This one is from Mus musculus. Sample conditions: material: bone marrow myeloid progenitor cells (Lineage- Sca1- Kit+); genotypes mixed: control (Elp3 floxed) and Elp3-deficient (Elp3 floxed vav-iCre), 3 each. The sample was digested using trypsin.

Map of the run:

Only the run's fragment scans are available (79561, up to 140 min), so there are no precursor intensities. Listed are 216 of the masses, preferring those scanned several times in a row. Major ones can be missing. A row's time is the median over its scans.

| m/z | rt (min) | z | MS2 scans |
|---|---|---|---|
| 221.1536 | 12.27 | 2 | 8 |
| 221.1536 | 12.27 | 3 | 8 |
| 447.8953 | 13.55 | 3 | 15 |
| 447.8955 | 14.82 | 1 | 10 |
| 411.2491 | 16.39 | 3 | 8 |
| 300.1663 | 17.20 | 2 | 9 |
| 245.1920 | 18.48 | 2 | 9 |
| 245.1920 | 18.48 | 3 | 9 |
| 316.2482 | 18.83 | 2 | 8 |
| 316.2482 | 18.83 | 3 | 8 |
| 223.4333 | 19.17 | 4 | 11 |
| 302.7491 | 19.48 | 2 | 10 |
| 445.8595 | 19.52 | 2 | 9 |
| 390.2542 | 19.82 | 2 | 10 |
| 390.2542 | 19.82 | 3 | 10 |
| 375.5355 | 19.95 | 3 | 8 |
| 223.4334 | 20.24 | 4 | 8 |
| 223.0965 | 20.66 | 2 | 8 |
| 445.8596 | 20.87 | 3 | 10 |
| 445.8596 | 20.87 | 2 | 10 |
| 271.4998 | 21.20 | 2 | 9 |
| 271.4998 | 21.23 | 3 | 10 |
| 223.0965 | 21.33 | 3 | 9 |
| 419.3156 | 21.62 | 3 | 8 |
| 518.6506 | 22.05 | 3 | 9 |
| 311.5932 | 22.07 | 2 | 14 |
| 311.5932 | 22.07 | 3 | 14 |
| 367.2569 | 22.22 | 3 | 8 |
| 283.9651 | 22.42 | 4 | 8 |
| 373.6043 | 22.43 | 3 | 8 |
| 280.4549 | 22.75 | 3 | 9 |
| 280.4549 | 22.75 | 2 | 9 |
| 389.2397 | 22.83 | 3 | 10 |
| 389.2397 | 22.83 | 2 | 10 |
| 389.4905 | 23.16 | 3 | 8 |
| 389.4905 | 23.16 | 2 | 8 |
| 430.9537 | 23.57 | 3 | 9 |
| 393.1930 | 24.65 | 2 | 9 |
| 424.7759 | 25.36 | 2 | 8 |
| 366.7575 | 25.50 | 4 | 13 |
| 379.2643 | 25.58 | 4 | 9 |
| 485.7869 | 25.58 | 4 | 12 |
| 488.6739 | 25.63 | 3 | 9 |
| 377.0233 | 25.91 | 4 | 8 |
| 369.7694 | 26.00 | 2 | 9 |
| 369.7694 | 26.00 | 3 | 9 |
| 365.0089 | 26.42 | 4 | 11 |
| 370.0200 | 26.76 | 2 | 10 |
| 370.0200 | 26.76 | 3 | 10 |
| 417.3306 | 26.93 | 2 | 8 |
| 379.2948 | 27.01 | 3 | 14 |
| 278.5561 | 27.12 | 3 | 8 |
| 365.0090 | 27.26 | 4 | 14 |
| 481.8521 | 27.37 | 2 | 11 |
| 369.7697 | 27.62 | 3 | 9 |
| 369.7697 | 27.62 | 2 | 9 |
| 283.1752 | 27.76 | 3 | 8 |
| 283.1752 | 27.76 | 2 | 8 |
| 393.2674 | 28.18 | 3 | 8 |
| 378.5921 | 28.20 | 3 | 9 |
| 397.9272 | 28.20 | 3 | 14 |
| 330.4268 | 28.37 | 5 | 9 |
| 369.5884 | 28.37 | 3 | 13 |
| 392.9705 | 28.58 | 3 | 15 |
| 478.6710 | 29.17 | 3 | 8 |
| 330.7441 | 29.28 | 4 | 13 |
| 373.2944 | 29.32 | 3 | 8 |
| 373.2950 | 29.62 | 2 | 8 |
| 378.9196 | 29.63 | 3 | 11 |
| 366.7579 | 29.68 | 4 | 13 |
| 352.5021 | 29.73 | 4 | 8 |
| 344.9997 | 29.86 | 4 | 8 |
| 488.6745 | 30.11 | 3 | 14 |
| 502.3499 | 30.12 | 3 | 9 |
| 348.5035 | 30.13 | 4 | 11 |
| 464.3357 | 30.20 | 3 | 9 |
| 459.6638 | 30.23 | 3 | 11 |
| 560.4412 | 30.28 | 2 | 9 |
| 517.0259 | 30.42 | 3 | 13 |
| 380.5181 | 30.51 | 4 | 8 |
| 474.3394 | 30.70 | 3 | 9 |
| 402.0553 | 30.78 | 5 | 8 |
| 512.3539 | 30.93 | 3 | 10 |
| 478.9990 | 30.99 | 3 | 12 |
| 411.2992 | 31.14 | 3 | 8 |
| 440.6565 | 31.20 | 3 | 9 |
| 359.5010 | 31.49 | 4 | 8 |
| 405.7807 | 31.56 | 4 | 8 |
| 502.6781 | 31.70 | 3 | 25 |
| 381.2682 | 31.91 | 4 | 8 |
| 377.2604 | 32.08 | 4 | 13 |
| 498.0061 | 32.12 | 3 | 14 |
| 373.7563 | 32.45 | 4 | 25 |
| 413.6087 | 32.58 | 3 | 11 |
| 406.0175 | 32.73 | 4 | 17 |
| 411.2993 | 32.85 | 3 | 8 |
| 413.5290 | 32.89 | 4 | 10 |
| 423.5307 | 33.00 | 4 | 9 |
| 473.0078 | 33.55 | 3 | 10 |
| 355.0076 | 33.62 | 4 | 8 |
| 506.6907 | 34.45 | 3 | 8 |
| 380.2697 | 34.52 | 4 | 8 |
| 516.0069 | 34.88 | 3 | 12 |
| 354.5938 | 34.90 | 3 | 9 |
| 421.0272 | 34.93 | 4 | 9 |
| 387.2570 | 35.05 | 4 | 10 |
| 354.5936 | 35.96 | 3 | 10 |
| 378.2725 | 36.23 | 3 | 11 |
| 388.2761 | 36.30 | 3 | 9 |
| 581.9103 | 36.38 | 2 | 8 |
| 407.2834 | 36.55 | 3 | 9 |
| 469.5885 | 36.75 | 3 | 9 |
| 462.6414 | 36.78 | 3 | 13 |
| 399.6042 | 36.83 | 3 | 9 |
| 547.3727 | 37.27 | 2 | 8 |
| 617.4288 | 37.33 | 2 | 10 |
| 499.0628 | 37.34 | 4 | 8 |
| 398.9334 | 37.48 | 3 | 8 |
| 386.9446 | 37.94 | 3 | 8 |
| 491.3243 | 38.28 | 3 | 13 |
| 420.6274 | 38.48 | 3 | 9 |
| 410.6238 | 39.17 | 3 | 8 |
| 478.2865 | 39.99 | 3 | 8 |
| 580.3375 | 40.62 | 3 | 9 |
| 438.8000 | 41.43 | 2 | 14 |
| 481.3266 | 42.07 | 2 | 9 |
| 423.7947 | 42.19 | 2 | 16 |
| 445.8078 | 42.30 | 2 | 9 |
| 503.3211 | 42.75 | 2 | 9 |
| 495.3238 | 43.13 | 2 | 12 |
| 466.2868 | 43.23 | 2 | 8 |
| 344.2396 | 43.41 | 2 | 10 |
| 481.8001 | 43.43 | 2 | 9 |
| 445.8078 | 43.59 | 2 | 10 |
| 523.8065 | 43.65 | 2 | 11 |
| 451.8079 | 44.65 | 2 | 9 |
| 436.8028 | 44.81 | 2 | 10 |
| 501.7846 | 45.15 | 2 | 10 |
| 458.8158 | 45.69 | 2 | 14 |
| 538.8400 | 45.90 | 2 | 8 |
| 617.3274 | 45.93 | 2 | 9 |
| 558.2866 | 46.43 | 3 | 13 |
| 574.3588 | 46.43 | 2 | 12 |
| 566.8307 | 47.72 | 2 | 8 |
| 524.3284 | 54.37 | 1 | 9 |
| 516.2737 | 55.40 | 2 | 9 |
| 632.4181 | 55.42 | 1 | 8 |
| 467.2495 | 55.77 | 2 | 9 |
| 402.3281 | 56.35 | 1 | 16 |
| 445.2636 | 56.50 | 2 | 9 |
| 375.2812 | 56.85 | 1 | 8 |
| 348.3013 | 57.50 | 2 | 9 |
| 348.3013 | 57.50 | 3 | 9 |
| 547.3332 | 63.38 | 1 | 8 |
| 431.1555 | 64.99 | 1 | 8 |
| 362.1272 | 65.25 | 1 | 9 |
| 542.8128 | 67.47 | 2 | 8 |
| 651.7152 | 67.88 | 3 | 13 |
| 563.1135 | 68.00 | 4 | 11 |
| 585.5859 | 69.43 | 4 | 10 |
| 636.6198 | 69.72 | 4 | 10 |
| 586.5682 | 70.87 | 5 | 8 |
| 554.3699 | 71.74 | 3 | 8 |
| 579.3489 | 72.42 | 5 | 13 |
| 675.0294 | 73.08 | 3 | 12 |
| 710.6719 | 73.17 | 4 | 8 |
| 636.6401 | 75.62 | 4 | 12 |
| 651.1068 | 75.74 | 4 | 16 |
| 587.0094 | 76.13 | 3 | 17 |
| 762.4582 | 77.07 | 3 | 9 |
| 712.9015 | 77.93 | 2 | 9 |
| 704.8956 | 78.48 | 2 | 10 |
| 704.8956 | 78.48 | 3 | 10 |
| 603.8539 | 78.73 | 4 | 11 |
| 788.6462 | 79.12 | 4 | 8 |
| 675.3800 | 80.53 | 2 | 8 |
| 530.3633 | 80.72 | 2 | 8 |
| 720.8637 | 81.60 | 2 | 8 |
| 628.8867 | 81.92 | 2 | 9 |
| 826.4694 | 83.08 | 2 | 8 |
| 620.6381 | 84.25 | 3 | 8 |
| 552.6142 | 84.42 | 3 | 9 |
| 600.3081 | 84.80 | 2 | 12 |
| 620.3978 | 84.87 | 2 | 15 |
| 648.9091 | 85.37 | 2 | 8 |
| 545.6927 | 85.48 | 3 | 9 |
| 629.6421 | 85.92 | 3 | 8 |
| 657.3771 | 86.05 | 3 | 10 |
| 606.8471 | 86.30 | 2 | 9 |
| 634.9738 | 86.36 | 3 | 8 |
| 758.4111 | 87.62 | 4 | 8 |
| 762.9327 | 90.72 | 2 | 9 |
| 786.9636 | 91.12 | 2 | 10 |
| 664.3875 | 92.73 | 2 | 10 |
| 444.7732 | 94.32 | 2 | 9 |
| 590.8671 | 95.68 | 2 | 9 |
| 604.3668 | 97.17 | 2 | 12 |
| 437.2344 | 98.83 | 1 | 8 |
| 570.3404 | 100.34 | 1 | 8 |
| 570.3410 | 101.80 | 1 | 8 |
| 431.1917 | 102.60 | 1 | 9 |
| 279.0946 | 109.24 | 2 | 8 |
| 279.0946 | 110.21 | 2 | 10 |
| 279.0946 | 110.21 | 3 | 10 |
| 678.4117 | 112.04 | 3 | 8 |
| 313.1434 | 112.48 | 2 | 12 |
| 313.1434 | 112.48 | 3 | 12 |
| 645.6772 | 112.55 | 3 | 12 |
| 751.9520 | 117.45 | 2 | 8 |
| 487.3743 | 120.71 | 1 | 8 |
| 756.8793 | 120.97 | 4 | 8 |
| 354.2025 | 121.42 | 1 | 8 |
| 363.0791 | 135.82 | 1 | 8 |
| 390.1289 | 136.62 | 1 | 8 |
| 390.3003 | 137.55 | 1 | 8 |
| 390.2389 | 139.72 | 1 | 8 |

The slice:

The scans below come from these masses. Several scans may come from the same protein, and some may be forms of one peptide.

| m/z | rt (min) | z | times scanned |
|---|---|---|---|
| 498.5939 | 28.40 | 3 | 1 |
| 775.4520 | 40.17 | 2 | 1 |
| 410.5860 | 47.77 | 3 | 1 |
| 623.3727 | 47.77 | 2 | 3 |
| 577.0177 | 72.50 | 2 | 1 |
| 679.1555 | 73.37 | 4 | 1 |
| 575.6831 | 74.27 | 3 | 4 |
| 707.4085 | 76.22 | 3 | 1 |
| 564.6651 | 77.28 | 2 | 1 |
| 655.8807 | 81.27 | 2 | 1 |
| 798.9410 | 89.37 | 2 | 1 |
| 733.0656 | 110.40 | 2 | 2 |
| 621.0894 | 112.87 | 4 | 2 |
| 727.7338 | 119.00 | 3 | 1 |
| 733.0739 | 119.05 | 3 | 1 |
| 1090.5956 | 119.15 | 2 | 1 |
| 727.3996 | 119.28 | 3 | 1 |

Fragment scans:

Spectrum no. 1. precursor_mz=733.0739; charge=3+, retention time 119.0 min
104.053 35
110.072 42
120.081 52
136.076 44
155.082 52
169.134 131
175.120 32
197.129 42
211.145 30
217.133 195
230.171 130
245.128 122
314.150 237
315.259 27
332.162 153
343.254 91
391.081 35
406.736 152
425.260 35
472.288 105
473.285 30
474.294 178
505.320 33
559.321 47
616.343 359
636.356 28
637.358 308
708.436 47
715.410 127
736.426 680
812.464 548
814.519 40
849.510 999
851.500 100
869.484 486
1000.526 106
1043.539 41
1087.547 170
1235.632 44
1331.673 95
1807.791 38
Ion assignments: {"104.05": "imm M", "120.08": "imm F", "136.08": "imm Y", "155.08": "GP internal", "169.13": "PV-CO internal", "175.12": "y1", "197.13": "PV internal", "211.15": "PL internal", "230.17": "tag ion", "245.13": "y2-NH3", "315.26": "a1", "343.25": "b1", "406.74": "y8^2+", "472.29": "y4", "474.29": "b2", "559.32": "y5", "616.34": "y6", "637.36": "b3", "708.44": "a4", "715.41": "y7", "736.43": "b4", "812.46": "y8", "849.51": "b5", "869.48": "y9", "1000.53": "y10"}
Proposed peptide: [TMT6plex]-IMYVLP[Oxidation]FSMGPVGSPLSR at M+1, 90%
Source protein: Phosphoenolpyruvate carboxykinase [GTP], mitochondrial (Pck2, Q8BH04)

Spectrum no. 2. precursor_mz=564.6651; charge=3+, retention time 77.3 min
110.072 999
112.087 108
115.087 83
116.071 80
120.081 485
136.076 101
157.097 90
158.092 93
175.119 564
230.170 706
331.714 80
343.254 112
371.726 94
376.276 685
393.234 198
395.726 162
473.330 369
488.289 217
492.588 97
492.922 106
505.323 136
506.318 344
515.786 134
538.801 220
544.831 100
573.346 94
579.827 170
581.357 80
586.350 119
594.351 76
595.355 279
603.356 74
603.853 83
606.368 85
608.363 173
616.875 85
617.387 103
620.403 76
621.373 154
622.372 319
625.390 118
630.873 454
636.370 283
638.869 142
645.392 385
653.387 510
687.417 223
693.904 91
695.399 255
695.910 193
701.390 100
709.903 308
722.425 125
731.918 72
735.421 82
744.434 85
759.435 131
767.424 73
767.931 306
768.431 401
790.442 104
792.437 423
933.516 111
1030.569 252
Ion assignments: {"112.09": "imm R-NH3", "120.08": "imm F", "136.08": "imm Y", "158.09": "y1-NH3", "175.12": "y1", "230.17": "tag ion", "331.71": "b3^2+", "371.73": "b4-NH3^2+", "393.23": "b1", "506.32": "b2", "515.79": "y9^2+", "579.83": "b8^2+", "603.36": "y5-H2O", "621.37": "y5", "636.37": "b9^2+", "645.39": "b3-NH3", "701.39": "b10-NH3^2+", "709.90": "b10^2+", "722.43": "y6", "759.44": "b11^2+", "933.52": "y8", "1030.57": "y9"}
Proposed peptide: [TMT6plex]-YLRPPNTSLFVR, 99%
Source protein: Serine/arginine-rich splicing factor 10 (Srsf10, Q9R0U0)

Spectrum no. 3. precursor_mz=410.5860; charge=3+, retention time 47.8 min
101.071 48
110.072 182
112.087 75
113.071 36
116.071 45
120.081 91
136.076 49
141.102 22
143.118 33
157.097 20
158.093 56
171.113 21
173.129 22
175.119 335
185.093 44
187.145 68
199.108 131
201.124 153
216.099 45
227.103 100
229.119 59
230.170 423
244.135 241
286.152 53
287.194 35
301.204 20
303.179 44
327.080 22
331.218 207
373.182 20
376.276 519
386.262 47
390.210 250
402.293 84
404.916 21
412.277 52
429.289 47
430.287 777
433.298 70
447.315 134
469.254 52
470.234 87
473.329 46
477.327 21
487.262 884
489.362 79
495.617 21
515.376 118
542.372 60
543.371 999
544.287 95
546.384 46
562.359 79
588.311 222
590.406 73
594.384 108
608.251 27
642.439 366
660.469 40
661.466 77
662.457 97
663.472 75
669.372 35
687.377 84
Ion assignments: {"101.07": "imm Q", "112.09": "imm R-NH3", "157.10": "PS-CO internal", "158.09": "y1-NH3", "171.11": "TP-CO internal", "173.13": "VT-CO internal", "175.12": "y1", "185.09": "PS internal", "199.11": "TP internal", "201.12": "VT internal", "216.10": "SQ internal", "230.17": "tag ion", "244.14": "y4^2+", "286.15": "y2-NH3", "303.18": "y2", "331.22": "b1", "373.18": "y3-NH3", "390.21": "y3", "402.29": "a2", "412.28": "b2-H2O", "430.29": "b2", "469.25": "y4-H2O", "470.23": "y4-NH3", "487.26": "y4", "515.38": "a3", "543.37": "b3", "588.31": "y5", "642.44": "b4", "669.37": "y6-H2O", "687.38": "y6"}
Proposed peptide: [TMT6plex]-TVIVTPSQR, 99%
Source protein: Phosphoenolpyruvate carboxykinase [GTP], mitochondrial (Pck2, Q8BH04)

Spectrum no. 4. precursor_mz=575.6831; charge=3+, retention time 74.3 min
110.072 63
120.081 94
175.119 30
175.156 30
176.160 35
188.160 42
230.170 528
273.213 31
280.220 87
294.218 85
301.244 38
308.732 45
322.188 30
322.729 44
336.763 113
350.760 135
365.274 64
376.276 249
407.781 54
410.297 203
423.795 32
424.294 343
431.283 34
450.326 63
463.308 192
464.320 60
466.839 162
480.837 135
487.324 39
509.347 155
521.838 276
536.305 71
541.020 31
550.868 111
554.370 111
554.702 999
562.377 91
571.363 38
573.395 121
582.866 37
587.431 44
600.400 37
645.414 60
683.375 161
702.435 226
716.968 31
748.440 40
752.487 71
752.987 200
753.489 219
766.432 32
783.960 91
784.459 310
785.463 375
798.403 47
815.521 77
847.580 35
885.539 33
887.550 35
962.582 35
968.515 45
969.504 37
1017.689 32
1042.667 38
Ion assignments: {"120.08": "imm F", "230.17": "tag ion", "322.73": "b2^2+", "376.28": "y1", "407.78": "b4^2+", "464.32": "b5^2+", "521.84": "b6^2+", "536.31": "y2", "683.38": "y3", "798.40": "y4", "968.52": "y6", "1042.67": "b6"}
Proposed peptide: [TMT6plex]-GK[TMT6plex]IGLDFC[Carbamidomethyl]K[TMT6plex], 95% / [TMT6plex]-K[TMT6plex]GIGLDFC[Carbamidomethyl]K[TMT6plex], 5%
The order of two neighbouring residues is in doubt.
Source protein: Putative ATP-dependent RNA helicase Pl10 (D1Pas1, P16381) (or a close relative)

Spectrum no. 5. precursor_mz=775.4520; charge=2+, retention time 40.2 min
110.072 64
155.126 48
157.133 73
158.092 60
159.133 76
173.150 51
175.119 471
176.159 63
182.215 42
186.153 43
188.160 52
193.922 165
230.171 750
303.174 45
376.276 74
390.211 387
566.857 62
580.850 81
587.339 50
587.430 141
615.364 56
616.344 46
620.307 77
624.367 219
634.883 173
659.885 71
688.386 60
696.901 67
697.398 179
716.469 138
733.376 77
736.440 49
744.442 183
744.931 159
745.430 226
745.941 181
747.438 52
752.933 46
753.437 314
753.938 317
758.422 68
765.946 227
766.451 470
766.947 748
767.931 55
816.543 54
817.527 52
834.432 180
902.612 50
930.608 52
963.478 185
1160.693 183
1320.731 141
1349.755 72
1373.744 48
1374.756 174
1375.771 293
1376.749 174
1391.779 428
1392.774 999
Ion assignments: {"158.09": "y1-NH3", "175.12": "y1", "230.17": "tag ion", "303.17": "y3", "390.21": "y4", "580.85": "b6^2+", "587.43": "b1", "615.36": "b7-H2O^2+", "620.31": "y6", "624.37": "b7^2+", "659.89": "b8^2+", "688.39": "b9^2+", "716.47": "b2", "733.38": "y7", "766.45": "p-H2O^2+", "766.95": "p-NH3^2+", "817.53": "b3", "834.43": "y8", "902.61": "a4", "930.61": "b4", "963.48": "y9", "1160.69": "b6", "1375.77": "b9"}
Proposed peptide: [TMT6plex]-K[TMT6plex]ETITESAGR, 99%
Source protein: Calcium load-activated calcium channel (Tmco1, Q921L3)

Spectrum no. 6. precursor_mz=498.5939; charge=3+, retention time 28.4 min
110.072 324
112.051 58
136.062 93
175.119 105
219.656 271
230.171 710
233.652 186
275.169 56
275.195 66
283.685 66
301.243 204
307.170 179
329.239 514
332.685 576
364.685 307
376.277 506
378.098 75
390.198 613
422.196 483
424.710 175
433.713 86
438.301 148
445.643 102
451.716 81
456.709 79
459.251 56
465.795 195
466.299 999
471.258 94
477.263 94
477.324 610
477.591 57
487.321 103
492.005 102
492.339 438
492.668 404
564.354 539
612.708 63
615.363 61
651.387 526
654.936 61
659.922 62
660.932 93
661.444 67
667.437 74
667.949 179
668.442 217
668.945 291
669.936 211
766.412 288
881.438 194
Ion assignments: {"110.07": "imm H", "230.17": "tag ion", "233.65": "b2^2+", "301.24": "a1", "307.17": "b3^2+", "329.24": "b1", "364.69": "b4^2+", "376.28": "y1", "378.10": "M[Oxidation]DD internal", "422.20": "b5^2+", "438.30": "a2", "456.71": "b6-H2O^2+", "466.30": "b2", "477.26": "p-CH4SO^3+", "477.32": "y2", "564.35": "y3", "651.39": "y4", "766.41": "y5", "881.44": "y6"}
Proposed peptide: [TMT6plex]-VHM[Oxidation]DDSSTK[TMT6plex], 99%
Source protein: Amyloid beta A4 precursor protein-binding family B member 1-interacting protein (Apbb1ip, Q8R5A3)

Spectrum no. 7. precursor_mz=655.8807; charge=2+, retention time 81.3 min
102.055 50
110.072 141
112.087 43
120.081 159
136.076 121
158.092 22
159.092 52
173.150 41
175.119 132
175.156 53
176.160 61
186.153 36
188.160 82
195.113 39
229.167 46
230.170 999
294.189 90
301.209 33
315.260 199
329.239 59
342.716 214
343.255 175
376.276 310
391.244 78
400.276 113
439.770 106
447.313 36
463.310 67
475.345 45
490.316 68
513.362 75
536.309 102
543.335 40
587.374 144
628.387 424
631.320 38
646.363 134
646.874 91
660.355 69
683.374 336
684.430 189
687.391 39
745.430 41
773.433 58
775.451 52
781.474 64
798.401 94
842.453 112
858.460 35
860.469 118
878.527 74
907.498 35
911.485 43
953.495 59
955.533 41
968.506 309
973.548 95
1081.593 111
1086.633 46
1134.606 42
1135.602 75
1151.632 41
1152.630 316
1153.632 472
Relative to scan 4, this peptide measures about 414.28 Da lighter. Shared peaks include scan 4's y1, y2, y3, y4 and y6. Moved by the same mass: scan 4's b6 to 628.39 (b4 here).
Ion assignments: {"120.08": "imm F", "230.17": "tag ion", "315.26": "a1", "343.26": "b1", "376.28": "y1", "400.28": "b2", "513.36": "b3", "536.31": "y2", "628.39": "b4", "646.87": "p-H2O^2+", "683.37": "y3", "775.45": "b5", "798.40": "y4", "911.49": "y5", "968.51": "y6"}
Proposed peptide: [TMT6plex]-IGLDFC[Carbamidomethyl]K[TMT6plex], 99%
Source protein: Putative ATP-dependent RNA helicase Pl10 (D1Pas1, P16381) (or a close relative)

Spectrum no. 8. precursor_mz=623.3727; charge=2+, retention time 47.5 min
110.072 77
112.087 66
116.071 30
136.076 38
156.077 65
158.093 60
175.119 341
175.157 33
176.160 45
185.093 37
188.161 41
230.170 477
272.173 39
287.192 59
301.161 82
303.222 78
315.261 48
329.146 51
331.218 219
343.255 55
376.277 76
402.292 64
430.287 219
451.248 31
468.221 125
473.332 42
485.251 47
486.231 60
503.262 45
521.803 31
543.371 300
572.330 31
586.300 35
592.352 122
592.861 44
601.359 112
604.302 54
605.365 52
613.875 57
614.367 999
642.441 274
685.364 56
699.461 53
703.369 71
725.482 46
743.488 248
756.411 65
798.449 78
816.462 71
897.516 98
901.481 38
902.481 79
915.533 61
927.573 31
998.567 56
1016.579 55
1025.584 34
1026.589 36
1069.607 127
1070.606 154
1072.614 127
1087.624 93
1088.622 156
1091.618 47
Compared with scan 3, the neutral mass is about 15.99 Da heavier. Recurring here: that scan's b1, b2, b3, b4 and y1. Moved by the same mass: that scan's y4 to 503.26, y5 to 604.30, y6 to 703.37.
Ion assignments: {"112.09": "imm R-NH3", "158.09": "y1-NH3", "175.12": "y1", "230.17": "tag ion", "303.22": "a1", "329.15": "P[Oxidation]SQ internal", "331.22": "b1", "402.29": "a2", "430.29": "b2", "485.25": "y4-H2O", "486.23": "y4-NH3", "503.26": "y4", "543.37": "b3", "586.30": "y5-H2O", "604.30": "y5", "614.37": "p-H2O^2+", "642.44": "b4", "685.36": "y6-H2O", "703.37": "y6", "725.48": "b5-H2O", "743.49": "b5", "798.45": "y7-H2O", "816.46": "y7", "897.52": "y8-H2O", "915.53": "y8"}
Proposed peptide: [TMT6plex]-TVIVTP[Oxidation]SQR, 55% / something unlisted, 45%
Source protein: Phosphoenolpyruvate carboxykinase [GTP], mitochondrial (Pck2, Q8BH04), if the peptide is right

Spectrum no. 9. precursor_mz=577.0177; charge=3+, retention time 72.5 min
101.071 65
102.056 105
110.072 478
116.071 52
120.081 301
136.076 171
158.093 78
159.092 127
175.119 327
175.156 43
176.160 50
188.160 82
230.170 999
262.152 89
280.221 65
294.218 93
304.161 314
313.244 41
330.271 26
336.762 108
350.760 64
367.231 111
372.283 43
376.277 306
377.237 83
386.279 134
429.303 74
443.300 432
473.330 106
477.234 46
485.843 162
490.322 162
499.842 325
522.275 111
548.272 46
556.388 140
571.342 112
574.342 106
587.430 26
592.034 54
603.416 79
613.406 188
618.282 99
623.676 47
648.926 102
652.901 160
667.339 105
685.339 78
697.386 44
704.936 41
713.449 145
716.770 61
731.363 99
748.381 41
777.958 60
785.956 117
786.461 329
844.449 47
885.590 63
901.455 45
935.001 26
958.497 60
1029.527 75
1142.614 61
Ion assignments: {"102.06": "imm E", "158.09": "y1-NH3", "175.12": "y1", "230.17": "tag ion", "294.22": "b1^2+", "304.16": "y2", "350.76": "b2^2+", "386.28": "b3^2+", "443.30": "b4^2+", "499.84": "b5^2+", "556.39": "b6^2+", "571.34": "p-NH3^3+", "587.43": "b1", "613.41": "b7^2+", "618.28": "y5", "648.93": "b8^2+", "704.94": "b9-NH3^2+", "713.45": "b9^2+", "731.36": "y6", "777.96": "b10^2+", "844.45": "y7", "885.59": "b4", "958.50": "y8", "1029.53": "y9", "1142.61": "y10"}
Proposed peptide: [TMT6plex]-K[TMT6plex]LANLINAEER, 99%
Source protein: DNA mismatch repair protein Msh6 (Msh6, P54276)

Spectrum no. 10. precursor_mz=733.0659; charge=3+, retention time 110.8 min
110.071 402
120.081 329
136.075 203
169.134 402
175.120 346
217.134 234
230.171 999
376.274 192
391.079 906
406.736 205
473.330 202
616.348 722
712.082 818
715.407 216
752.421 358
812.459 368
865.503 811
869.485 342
Ion assignments: {"120.08": "imm F", "136.08": "imm Y", "175.12": "y1", "230.17": "tag ion", "406.74": "y8^2+", "616.35": "y6", "715.41": "y7", "752.42": "b4", "812.46": "y8", "865.50": "b5", "869.49": "y9"}
Proposed peptide: [TMT6plex]-IM[Oxidation]YVLPFSMGPVGSPLSR at M+1, 90%
Source protein: Phosphoenolpyruvate carboxykinase [GTP], mitochondrial (Pck2, Q8BH04)

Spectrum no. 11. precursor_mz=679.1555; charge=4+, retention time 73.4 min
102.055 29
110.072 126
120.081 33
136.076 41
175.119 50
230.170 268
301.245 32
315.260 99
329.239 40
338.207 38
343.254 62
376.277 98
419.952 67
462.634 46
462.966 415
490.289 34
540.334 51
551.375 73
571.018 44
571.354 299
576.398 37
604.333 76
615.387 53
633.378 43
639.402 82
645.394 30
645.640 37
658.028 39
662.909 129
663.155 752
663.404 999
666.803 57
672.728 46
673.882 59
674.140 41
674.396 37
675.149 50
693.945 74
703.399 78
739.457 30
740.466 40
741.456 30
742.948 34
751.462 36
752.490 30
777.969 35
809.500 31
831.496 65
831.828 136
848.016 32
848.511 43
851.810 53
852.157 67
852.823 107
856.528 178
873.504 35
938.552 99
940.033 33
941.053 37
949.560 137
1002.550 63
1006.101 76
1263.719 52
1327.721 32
Ion assignments: {"102.06": "imm E", "230.17": "tag ion", "315.26": "a1", "343.25": "b1", "376.28": "y1", "419.95": "y7^3+", "462.97": "y8^3+", "490.29": "b2", "540.33": "b3-CH4SO", "551.38": "y6^2+", "571.35": "y11^3+", "604.33": "b3", "633.38": "y13^3+", "639.40": "b4-CH4SO", "663.16": "p-CH4SO^4+", "663.40": "p-CH4SO^4+ isotope", "693.95": "y8^2+", "703.40": "b4", "742.95": "y9-NH3^2+", "751.46": "y9^2+", "752.49": "b5-CH4SO", "848.02": "y11-NH3^2+", "848.51": "y11-NH3^2+ isotope", "856.53": "y11^2+", "873.50": "b6", "938.55": "b7-CH4SO", "941.05": "y13-NH3^2+", "949.56": "y13^2+", "1002.55": "b7", "1006.10": "y14^2+", "1263.72": "b10-CH4SO", "1327.72": "b10"}
Proposed peptide: [TMT6plex]-IM[Oxidation]NVIGEPIDERGPIK[TMT6plex]TK[TMT6plex], 99%
Source protein: ATP synthase F(1) complex catalytic subunit beta, mitochondrial (Atp5f1b, P56480)

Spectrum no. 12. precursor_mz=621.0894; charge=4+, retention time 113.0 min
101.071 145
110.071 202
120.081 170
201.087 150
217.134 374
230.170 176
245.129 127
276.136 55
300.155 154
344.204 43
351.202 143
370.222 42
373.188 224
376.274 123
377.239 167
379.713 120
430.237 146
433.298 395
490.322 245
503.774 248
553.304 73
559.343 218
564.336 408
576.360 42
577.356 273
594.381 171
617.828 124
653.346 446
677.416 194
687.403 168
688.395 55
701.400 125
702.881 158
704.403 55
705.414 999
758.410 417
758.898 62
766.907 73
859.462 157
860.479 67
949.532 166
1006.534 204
Ion assignments: {"101.07": "imm Q", "110.07": "imm H", "120.08": "imm F", "201.09": "AE internal", "217.13": "PF-CO internal", "230.17": "tag ion", "245.13": "PF internal", "276.14": "FQ internal", "300.16": "VAE internal", "351.20": "y4^2+", "373.19": "QPF internal", "376.27": "y1", "377.24": "b1", "379.71": "y5^2+", "430.24": "y6^2+", "433.30": "y2", "490.32": "b2", "503.77": "y7^2+", "553.30": "y8^2+", "559.34": "b3-H2O", "564.34": "y3", "577.36": "b3", "617.83": "y9^2+", "653.35": "y10^2+", "677.42": "a4", "687.40": "b4-H2O", "688.40": "b4-NH3", "701.40": "y4", "702.88": "y11^2+", "705.41": "b4", "758.41": "y5", "766.91": "y12^2+", "859.46": "y6", "949.53": "b6", "1006.53": "y7"}
Proposed peptide: [TMT6plex]-FLSQPFQVAEVFTGHMGK[TMT6plex], 99%
Source protein: ATP synthase F(1) complex catalytic subunit beta, mitochondrial (Atp5f1b, P56480)

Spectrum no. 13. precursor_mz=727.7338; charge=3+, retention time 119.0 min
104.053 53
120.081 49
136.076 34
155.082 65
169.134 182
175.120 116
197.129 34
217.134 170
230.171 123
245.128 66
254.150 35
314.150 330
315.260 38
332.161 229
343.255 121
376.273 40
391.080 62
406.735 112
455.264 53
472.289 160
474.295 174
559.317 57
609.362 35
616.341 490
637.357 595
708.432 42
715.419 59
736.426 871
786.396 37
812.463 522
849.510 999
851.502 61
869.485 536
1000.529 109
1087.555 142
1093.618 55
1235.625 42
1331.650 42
Ion assignments: {"104.05": "imm M", "120.08": "imm F", "136.08": "imm Y", "155.08": "GP internal", "169.13": "PV-CO internal", "175.12": "y1", "197.13": "PV internal", "230.17": "tag ion", "245.13": "y2-NH3", "254.15": "GPV internal", "314.15": "PFS-H2O internal", "315.26": "a1", "332.16": "PFS internal", "343.26": "b1", "406.74": "y8^2+", "455.26": "y4-NH3", "472.29": "y4", "474.30": "b2", "559.32": "y5", "609.36": "a3", "616.34": "y6", "637.36": "b3", "708.43": "a4", "715.42": "y7", "736.43": "b4", "812.46": "y8", "849.51": "b5", "869.49": "y9", "1000.53": "y10", "1087.56": "y11", "1093.62": "b7"}
Proposed peptide: [TMT6plex]-IMYVLPFSMGPVGSPLSR at M+1, 99%
Source protein: Phosphoenolpyruvate carboxykinase [GTP], mitochondrial (Pck2, Q8BH04)

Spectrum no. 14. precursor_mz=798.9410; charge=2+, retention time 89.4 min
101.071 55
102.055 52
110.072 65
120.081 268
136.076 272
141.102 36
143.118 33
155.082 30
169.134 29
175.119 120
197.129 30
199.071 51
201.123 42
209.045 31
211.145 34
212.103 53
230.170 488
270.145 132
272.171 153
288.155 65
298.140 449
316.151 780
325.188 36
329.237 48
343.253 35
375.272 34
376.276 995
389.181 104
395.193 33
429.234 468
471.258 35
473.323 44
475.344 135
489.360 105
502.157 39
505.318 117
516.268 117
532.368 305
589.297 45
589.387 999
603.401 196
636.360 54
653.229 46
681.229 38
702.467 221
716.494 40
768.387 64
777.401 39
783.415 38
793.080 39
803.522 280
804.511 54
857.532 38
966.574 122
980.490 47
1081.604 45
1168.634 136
Ion assignments: {"102.06": "a1", "136.08": "imm Y", "199.07": "b2-H2O", "201.12": "LS internal", "230.17": "tag ion", "288.16": "a3", "298.14": "b3-H2O", "316.15": "b3", "376.28": "y1", "429.23": "b4", "475.34": "y2", "516.27": "b5", "532.37": "y3", "589.39": "y4", "702.47": "y5", "803.52": "y6", "966.57": "y7", "1081.60": "y8", "1168.63": "y9"}
Proposed peptide: [Acetyl]-SSVLSDYTIGGVK[TMT6plex], 99%
Source protein: Fanconi anemia group J protein homolog (Brip1, Q5SXJ3)

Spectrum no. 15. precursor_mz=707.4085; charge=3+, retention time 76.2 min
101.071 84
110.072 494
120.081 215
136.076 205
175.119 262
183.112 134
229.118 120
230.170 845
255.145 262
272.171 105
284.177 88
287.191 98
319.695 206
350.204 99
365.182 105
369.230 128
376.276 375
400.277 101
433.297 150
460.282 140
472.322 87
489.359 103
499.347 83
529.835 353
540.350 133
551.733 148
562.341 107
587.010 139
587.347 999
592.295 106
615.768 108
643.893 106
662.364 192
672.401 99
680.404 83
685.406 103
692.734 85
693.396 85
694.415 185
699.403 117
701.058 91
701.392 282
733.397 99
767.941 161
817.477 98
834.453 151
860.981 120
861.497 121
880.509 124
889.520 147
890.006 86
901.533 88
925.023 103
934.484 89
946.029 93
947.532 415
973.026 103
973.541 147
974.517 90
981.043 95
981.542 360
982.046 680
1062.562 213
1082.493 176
Ion assignments: {"120.08": "imm F", "175.12": "y1", "229.12": "DI internal", "230.17": "tag ion", "255.15": "y2-NH3", "272.17": "y2", "287.19": "b1", "400.28": "b2", "472.32": "b5^2+", "499.35": "b3", "529.84": "b6^2+", "587.35": "b7^2+", "643.89": "b8^2+", "685.41": "b9-H2O^2+", "694.42": "b9^2+", "701.39": "p-H2O^3+", "733.40": "y7", "767.94": "b10^2+", "817.48": "b11^2+", "834.45": "y8", "860.98": "b12^2+", "880.51": "b13-H2O^2+", "889.52": "b13^2+", "925.02": "b14^2+", "947.53": "y9", "973.54": "b15^2+", "1062.56": "y10"}
Proposed peptide: [TMT6plex]-GIVSK[TMT6plex]DDITFVSGAPR, 99%
Source protein: Integrin alpha-6 (Itga6, Q61739)

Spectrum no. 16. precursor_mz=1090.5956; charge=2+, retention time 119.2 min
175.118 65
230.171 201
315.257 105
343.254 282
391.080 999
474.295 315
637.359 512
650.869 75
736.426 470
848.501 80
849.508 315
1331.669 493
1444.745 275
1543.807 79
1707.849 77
Ion assignments: {"175.12": "y1", "230.17": "tag ion", "315.26": "a1", "343.25": "b1", "474.30": "b2", "637.36": "b3", "736.43": "b4", "849.51": "b5", "1331.67": "y13", "1444.75": "y14", "1543.81": "y15"}
Proposed peptide: [TMT6plex]-IMYVLPFSMGPVGSPLSR, 90%
Source protein: Phosphoenolpyruvate carboxykinase [GTP], mitochondrial (Pck2, Q8BH04)

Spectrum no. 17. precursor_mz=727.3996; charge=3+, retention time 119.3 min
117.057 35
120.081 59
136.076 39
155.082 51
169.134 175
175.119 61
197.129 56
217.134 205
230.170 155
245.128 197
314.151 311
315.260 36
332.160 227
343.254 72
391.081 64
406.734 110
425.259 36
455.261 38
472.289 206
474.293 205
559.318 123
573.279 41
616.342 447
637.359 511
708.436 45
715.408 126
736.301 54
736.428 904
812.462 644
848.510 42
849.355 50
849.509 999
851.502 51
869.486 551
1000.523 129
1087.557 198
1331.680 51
Same neutral mass as scan 16, at another charge and at about the same time. Recurring here: that scan's b1, b2, b3, b4, b5, y1 and y13.
Ion assignments: {"120.08": "imm F", "136.08": "imm Y", "155.08": "GP internal", "169.13": "PV-CO internal", "175.12": "y1", "197.13": "PV internal", "230.17": "tag ion", "245.13": "y2-NH3", "314.15": "PFS-H2O internal", "315.26": "a1", "332.16": "PFS internal", "343.25": "b1", "406.73": "y8^2+", "455.26": "y4-NH3", "472.29": "y4", "474.29": "b2", "559.32": "y5", "616.34": "y6", "637.36": "b3", "708.44": "a4", "715.41": "y7", "736.43": "b4", "812.46": "y8", "849.51": "b5", "869.49": "y9", "1000.52": "y10", "1087.56": "y11", "1331.68": "y13"}
Proposed peptide: [TMT6plex]-IMYVLPFSMGPVGSPLSR, 99%
Source protein: Phosphoenolpyruvate carboxykinase [GTP], mitochondrial (Pck2, Q8BH04)

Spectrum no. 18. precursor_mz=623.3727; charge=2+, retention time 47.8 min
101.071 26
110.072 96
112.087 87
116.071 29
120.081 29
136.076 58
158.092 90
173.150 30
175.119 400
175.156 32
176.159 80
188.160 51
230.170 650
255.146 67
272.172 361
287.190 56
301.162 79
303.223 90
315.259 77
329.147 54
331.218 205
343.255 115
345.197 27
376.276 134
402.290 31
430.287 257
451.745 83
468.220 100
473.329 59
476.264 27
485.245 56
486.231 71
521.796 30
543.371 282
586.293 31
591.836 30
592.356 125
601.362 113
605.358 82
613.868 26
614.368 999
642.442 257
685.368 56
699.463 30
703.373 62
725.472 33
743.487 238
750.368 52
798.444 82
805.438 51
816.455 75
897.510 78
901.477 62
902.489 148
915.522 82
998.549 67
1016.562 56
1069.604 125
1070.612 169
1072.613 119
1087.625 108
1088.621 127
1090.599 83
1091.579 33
Compared with scan 3, the neutral mass is about 15.99 Da heavier. Recurring here: scan 3's b1, b2, b3, b4 and y1. Moved by the same mass: that scan's y6 to 703.37.
Ion assignments: {"101.07": "imm Q", "112.09": "imm R-NH3", "158.09": "y1-NH3", "175.12": "y1", "230.17": "tag ion", "303.22": "a1", "329.15": "P[Oxidation]SQ internal", "331.22": "b1", "402.29": "a2", "430.29": "b2", "485.25": "y4-H2O", "486.23": "y4-NH3", "543.37": "b3", "586.29": "y5-H2O", "614.37": "p-H2O^2+", "642.44": "b4", "685.37": "y6-H2O", "703.37": "y6", "725.47": "b5-H2O", "743.49": "b5", "798.44": "y7-H2O", "816.46": "y7", "897.51": "y8-H2O", "915.52": "y8"}
Proposed peptide: [TMT6plex]-TVIVTP[Oxidation]SQR, 70% / something unlisted, 30%
Source protein: Phosphoenolpyruvate carboxykinase [GTP], mitochondrial (Pck2, Q8BH04), if the peptide is right

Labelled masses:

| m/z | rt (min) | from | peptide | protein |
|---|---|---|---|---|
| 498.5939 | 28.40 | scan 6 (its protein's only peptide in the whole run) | [TMT6plex]-VHM[Oxidation]DDSSTK[TMT6plex] | Apbb1ip (rests on one peptide) |
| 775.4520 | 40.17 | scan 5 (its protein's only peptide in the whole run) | [TMT6plex]-K[TMT6plex]ETITESAGR | Tmco1 (rests on one peptide) |
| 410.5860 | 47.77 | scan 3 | [TMT6plex]-TVIVTPSQR | Pck2 |
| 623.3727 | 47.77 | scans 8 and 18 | [TMT6plex]-TVIVTP[Oxidation]SQR (uncertain) | Pck2, if the peptide is right |
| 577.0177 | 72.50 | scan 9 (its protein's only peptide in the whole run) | [TMT6plex]-K[TMT6plex]LANLINAEER | Msh6 (rests on one peptide) |
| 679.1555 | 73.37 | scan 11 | [TMT6plex]-IM[Oxidation]NVIGEPIDERGPIK[TMT6plex]TK[TMT6plex] | Atp5f1b |
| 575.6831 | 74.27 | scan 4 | [TMT6plex]-GK[TMT6plex]IGLDFC[Carbamidomethyl]K[TMT6plex] | D1Pas1 (or a close relative) |
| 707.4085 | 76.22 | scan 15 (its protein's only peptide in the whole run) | [TMT6plex]-GIVSK[TMT6plex]DDITFVSGAPR | Itga6 (rests on one peptide) |
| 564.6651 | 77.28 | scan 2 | [TMT6plex]-YLRPPNTSLFVR | Srsf10 |
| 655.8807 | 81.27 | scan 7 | [TMT6plex]-IGLDFC[Carbamidomethyl]K[TMT6plex] | D1Pas1 (or a close relative) |
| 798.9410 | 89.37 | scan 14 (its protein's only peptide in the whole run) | [Acetyl]-SSVLSDYTIGGVK[TMT6plex] | Brip1 (rests on one peptide) |
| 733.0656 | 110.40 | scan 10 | [TMT6plex]-IM[Oxidation]YVLPFSMGPVGSPLSR at M+1 | Pck2 |
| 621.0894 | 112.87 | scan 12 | [TMT6plex]-FLSQPFQVAEVFTGHMGK[TMT6plex] | Atp5f1b |
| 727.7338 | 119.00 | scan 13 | [TMT6plex]-IMYVLPFSMGPVGSPLSR at M+1 | Pck2 |
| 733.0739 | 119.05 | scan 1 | [TMT6plex]-IMYVLP[Oxidation]FSMGPVGSPLSR at M+1 | Pck2 |
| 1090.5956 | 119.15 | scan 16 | [TMT6plex]-IMYVLPFSMGPVGSPLSR | Pck2 |
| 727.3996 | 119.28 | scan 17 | [TMT6plex]-IMYVLPFSMGPVGSPLSR | Pck2 |

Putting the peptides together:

- Scans 1, 3, 10, 13, 16 and 17: 2 peptides of Phosphoenolpyruvate carboxykinase [GTP], mitochondrial (Pck2, Q8BH04). These scans cover residues 109-117 and 156-173 of its 640 residues. Scans 8 and 18 may belong here too.
- Scans 4 and 7: 2 peptides of Putative ATP-dependent RNA helicase Pl10 (D1Pas1, P16381). These scans cover residues 333-341 of its 660 residues. Each could also come from a close relative.
- Scans 11 and 12: 2 peptides of ATP synthase F(1) complex catalytic subunit beta, mitochondrial (Atp5f1b, P56480). These scans cover residues 144-161 and 463-480 of its 529 residues.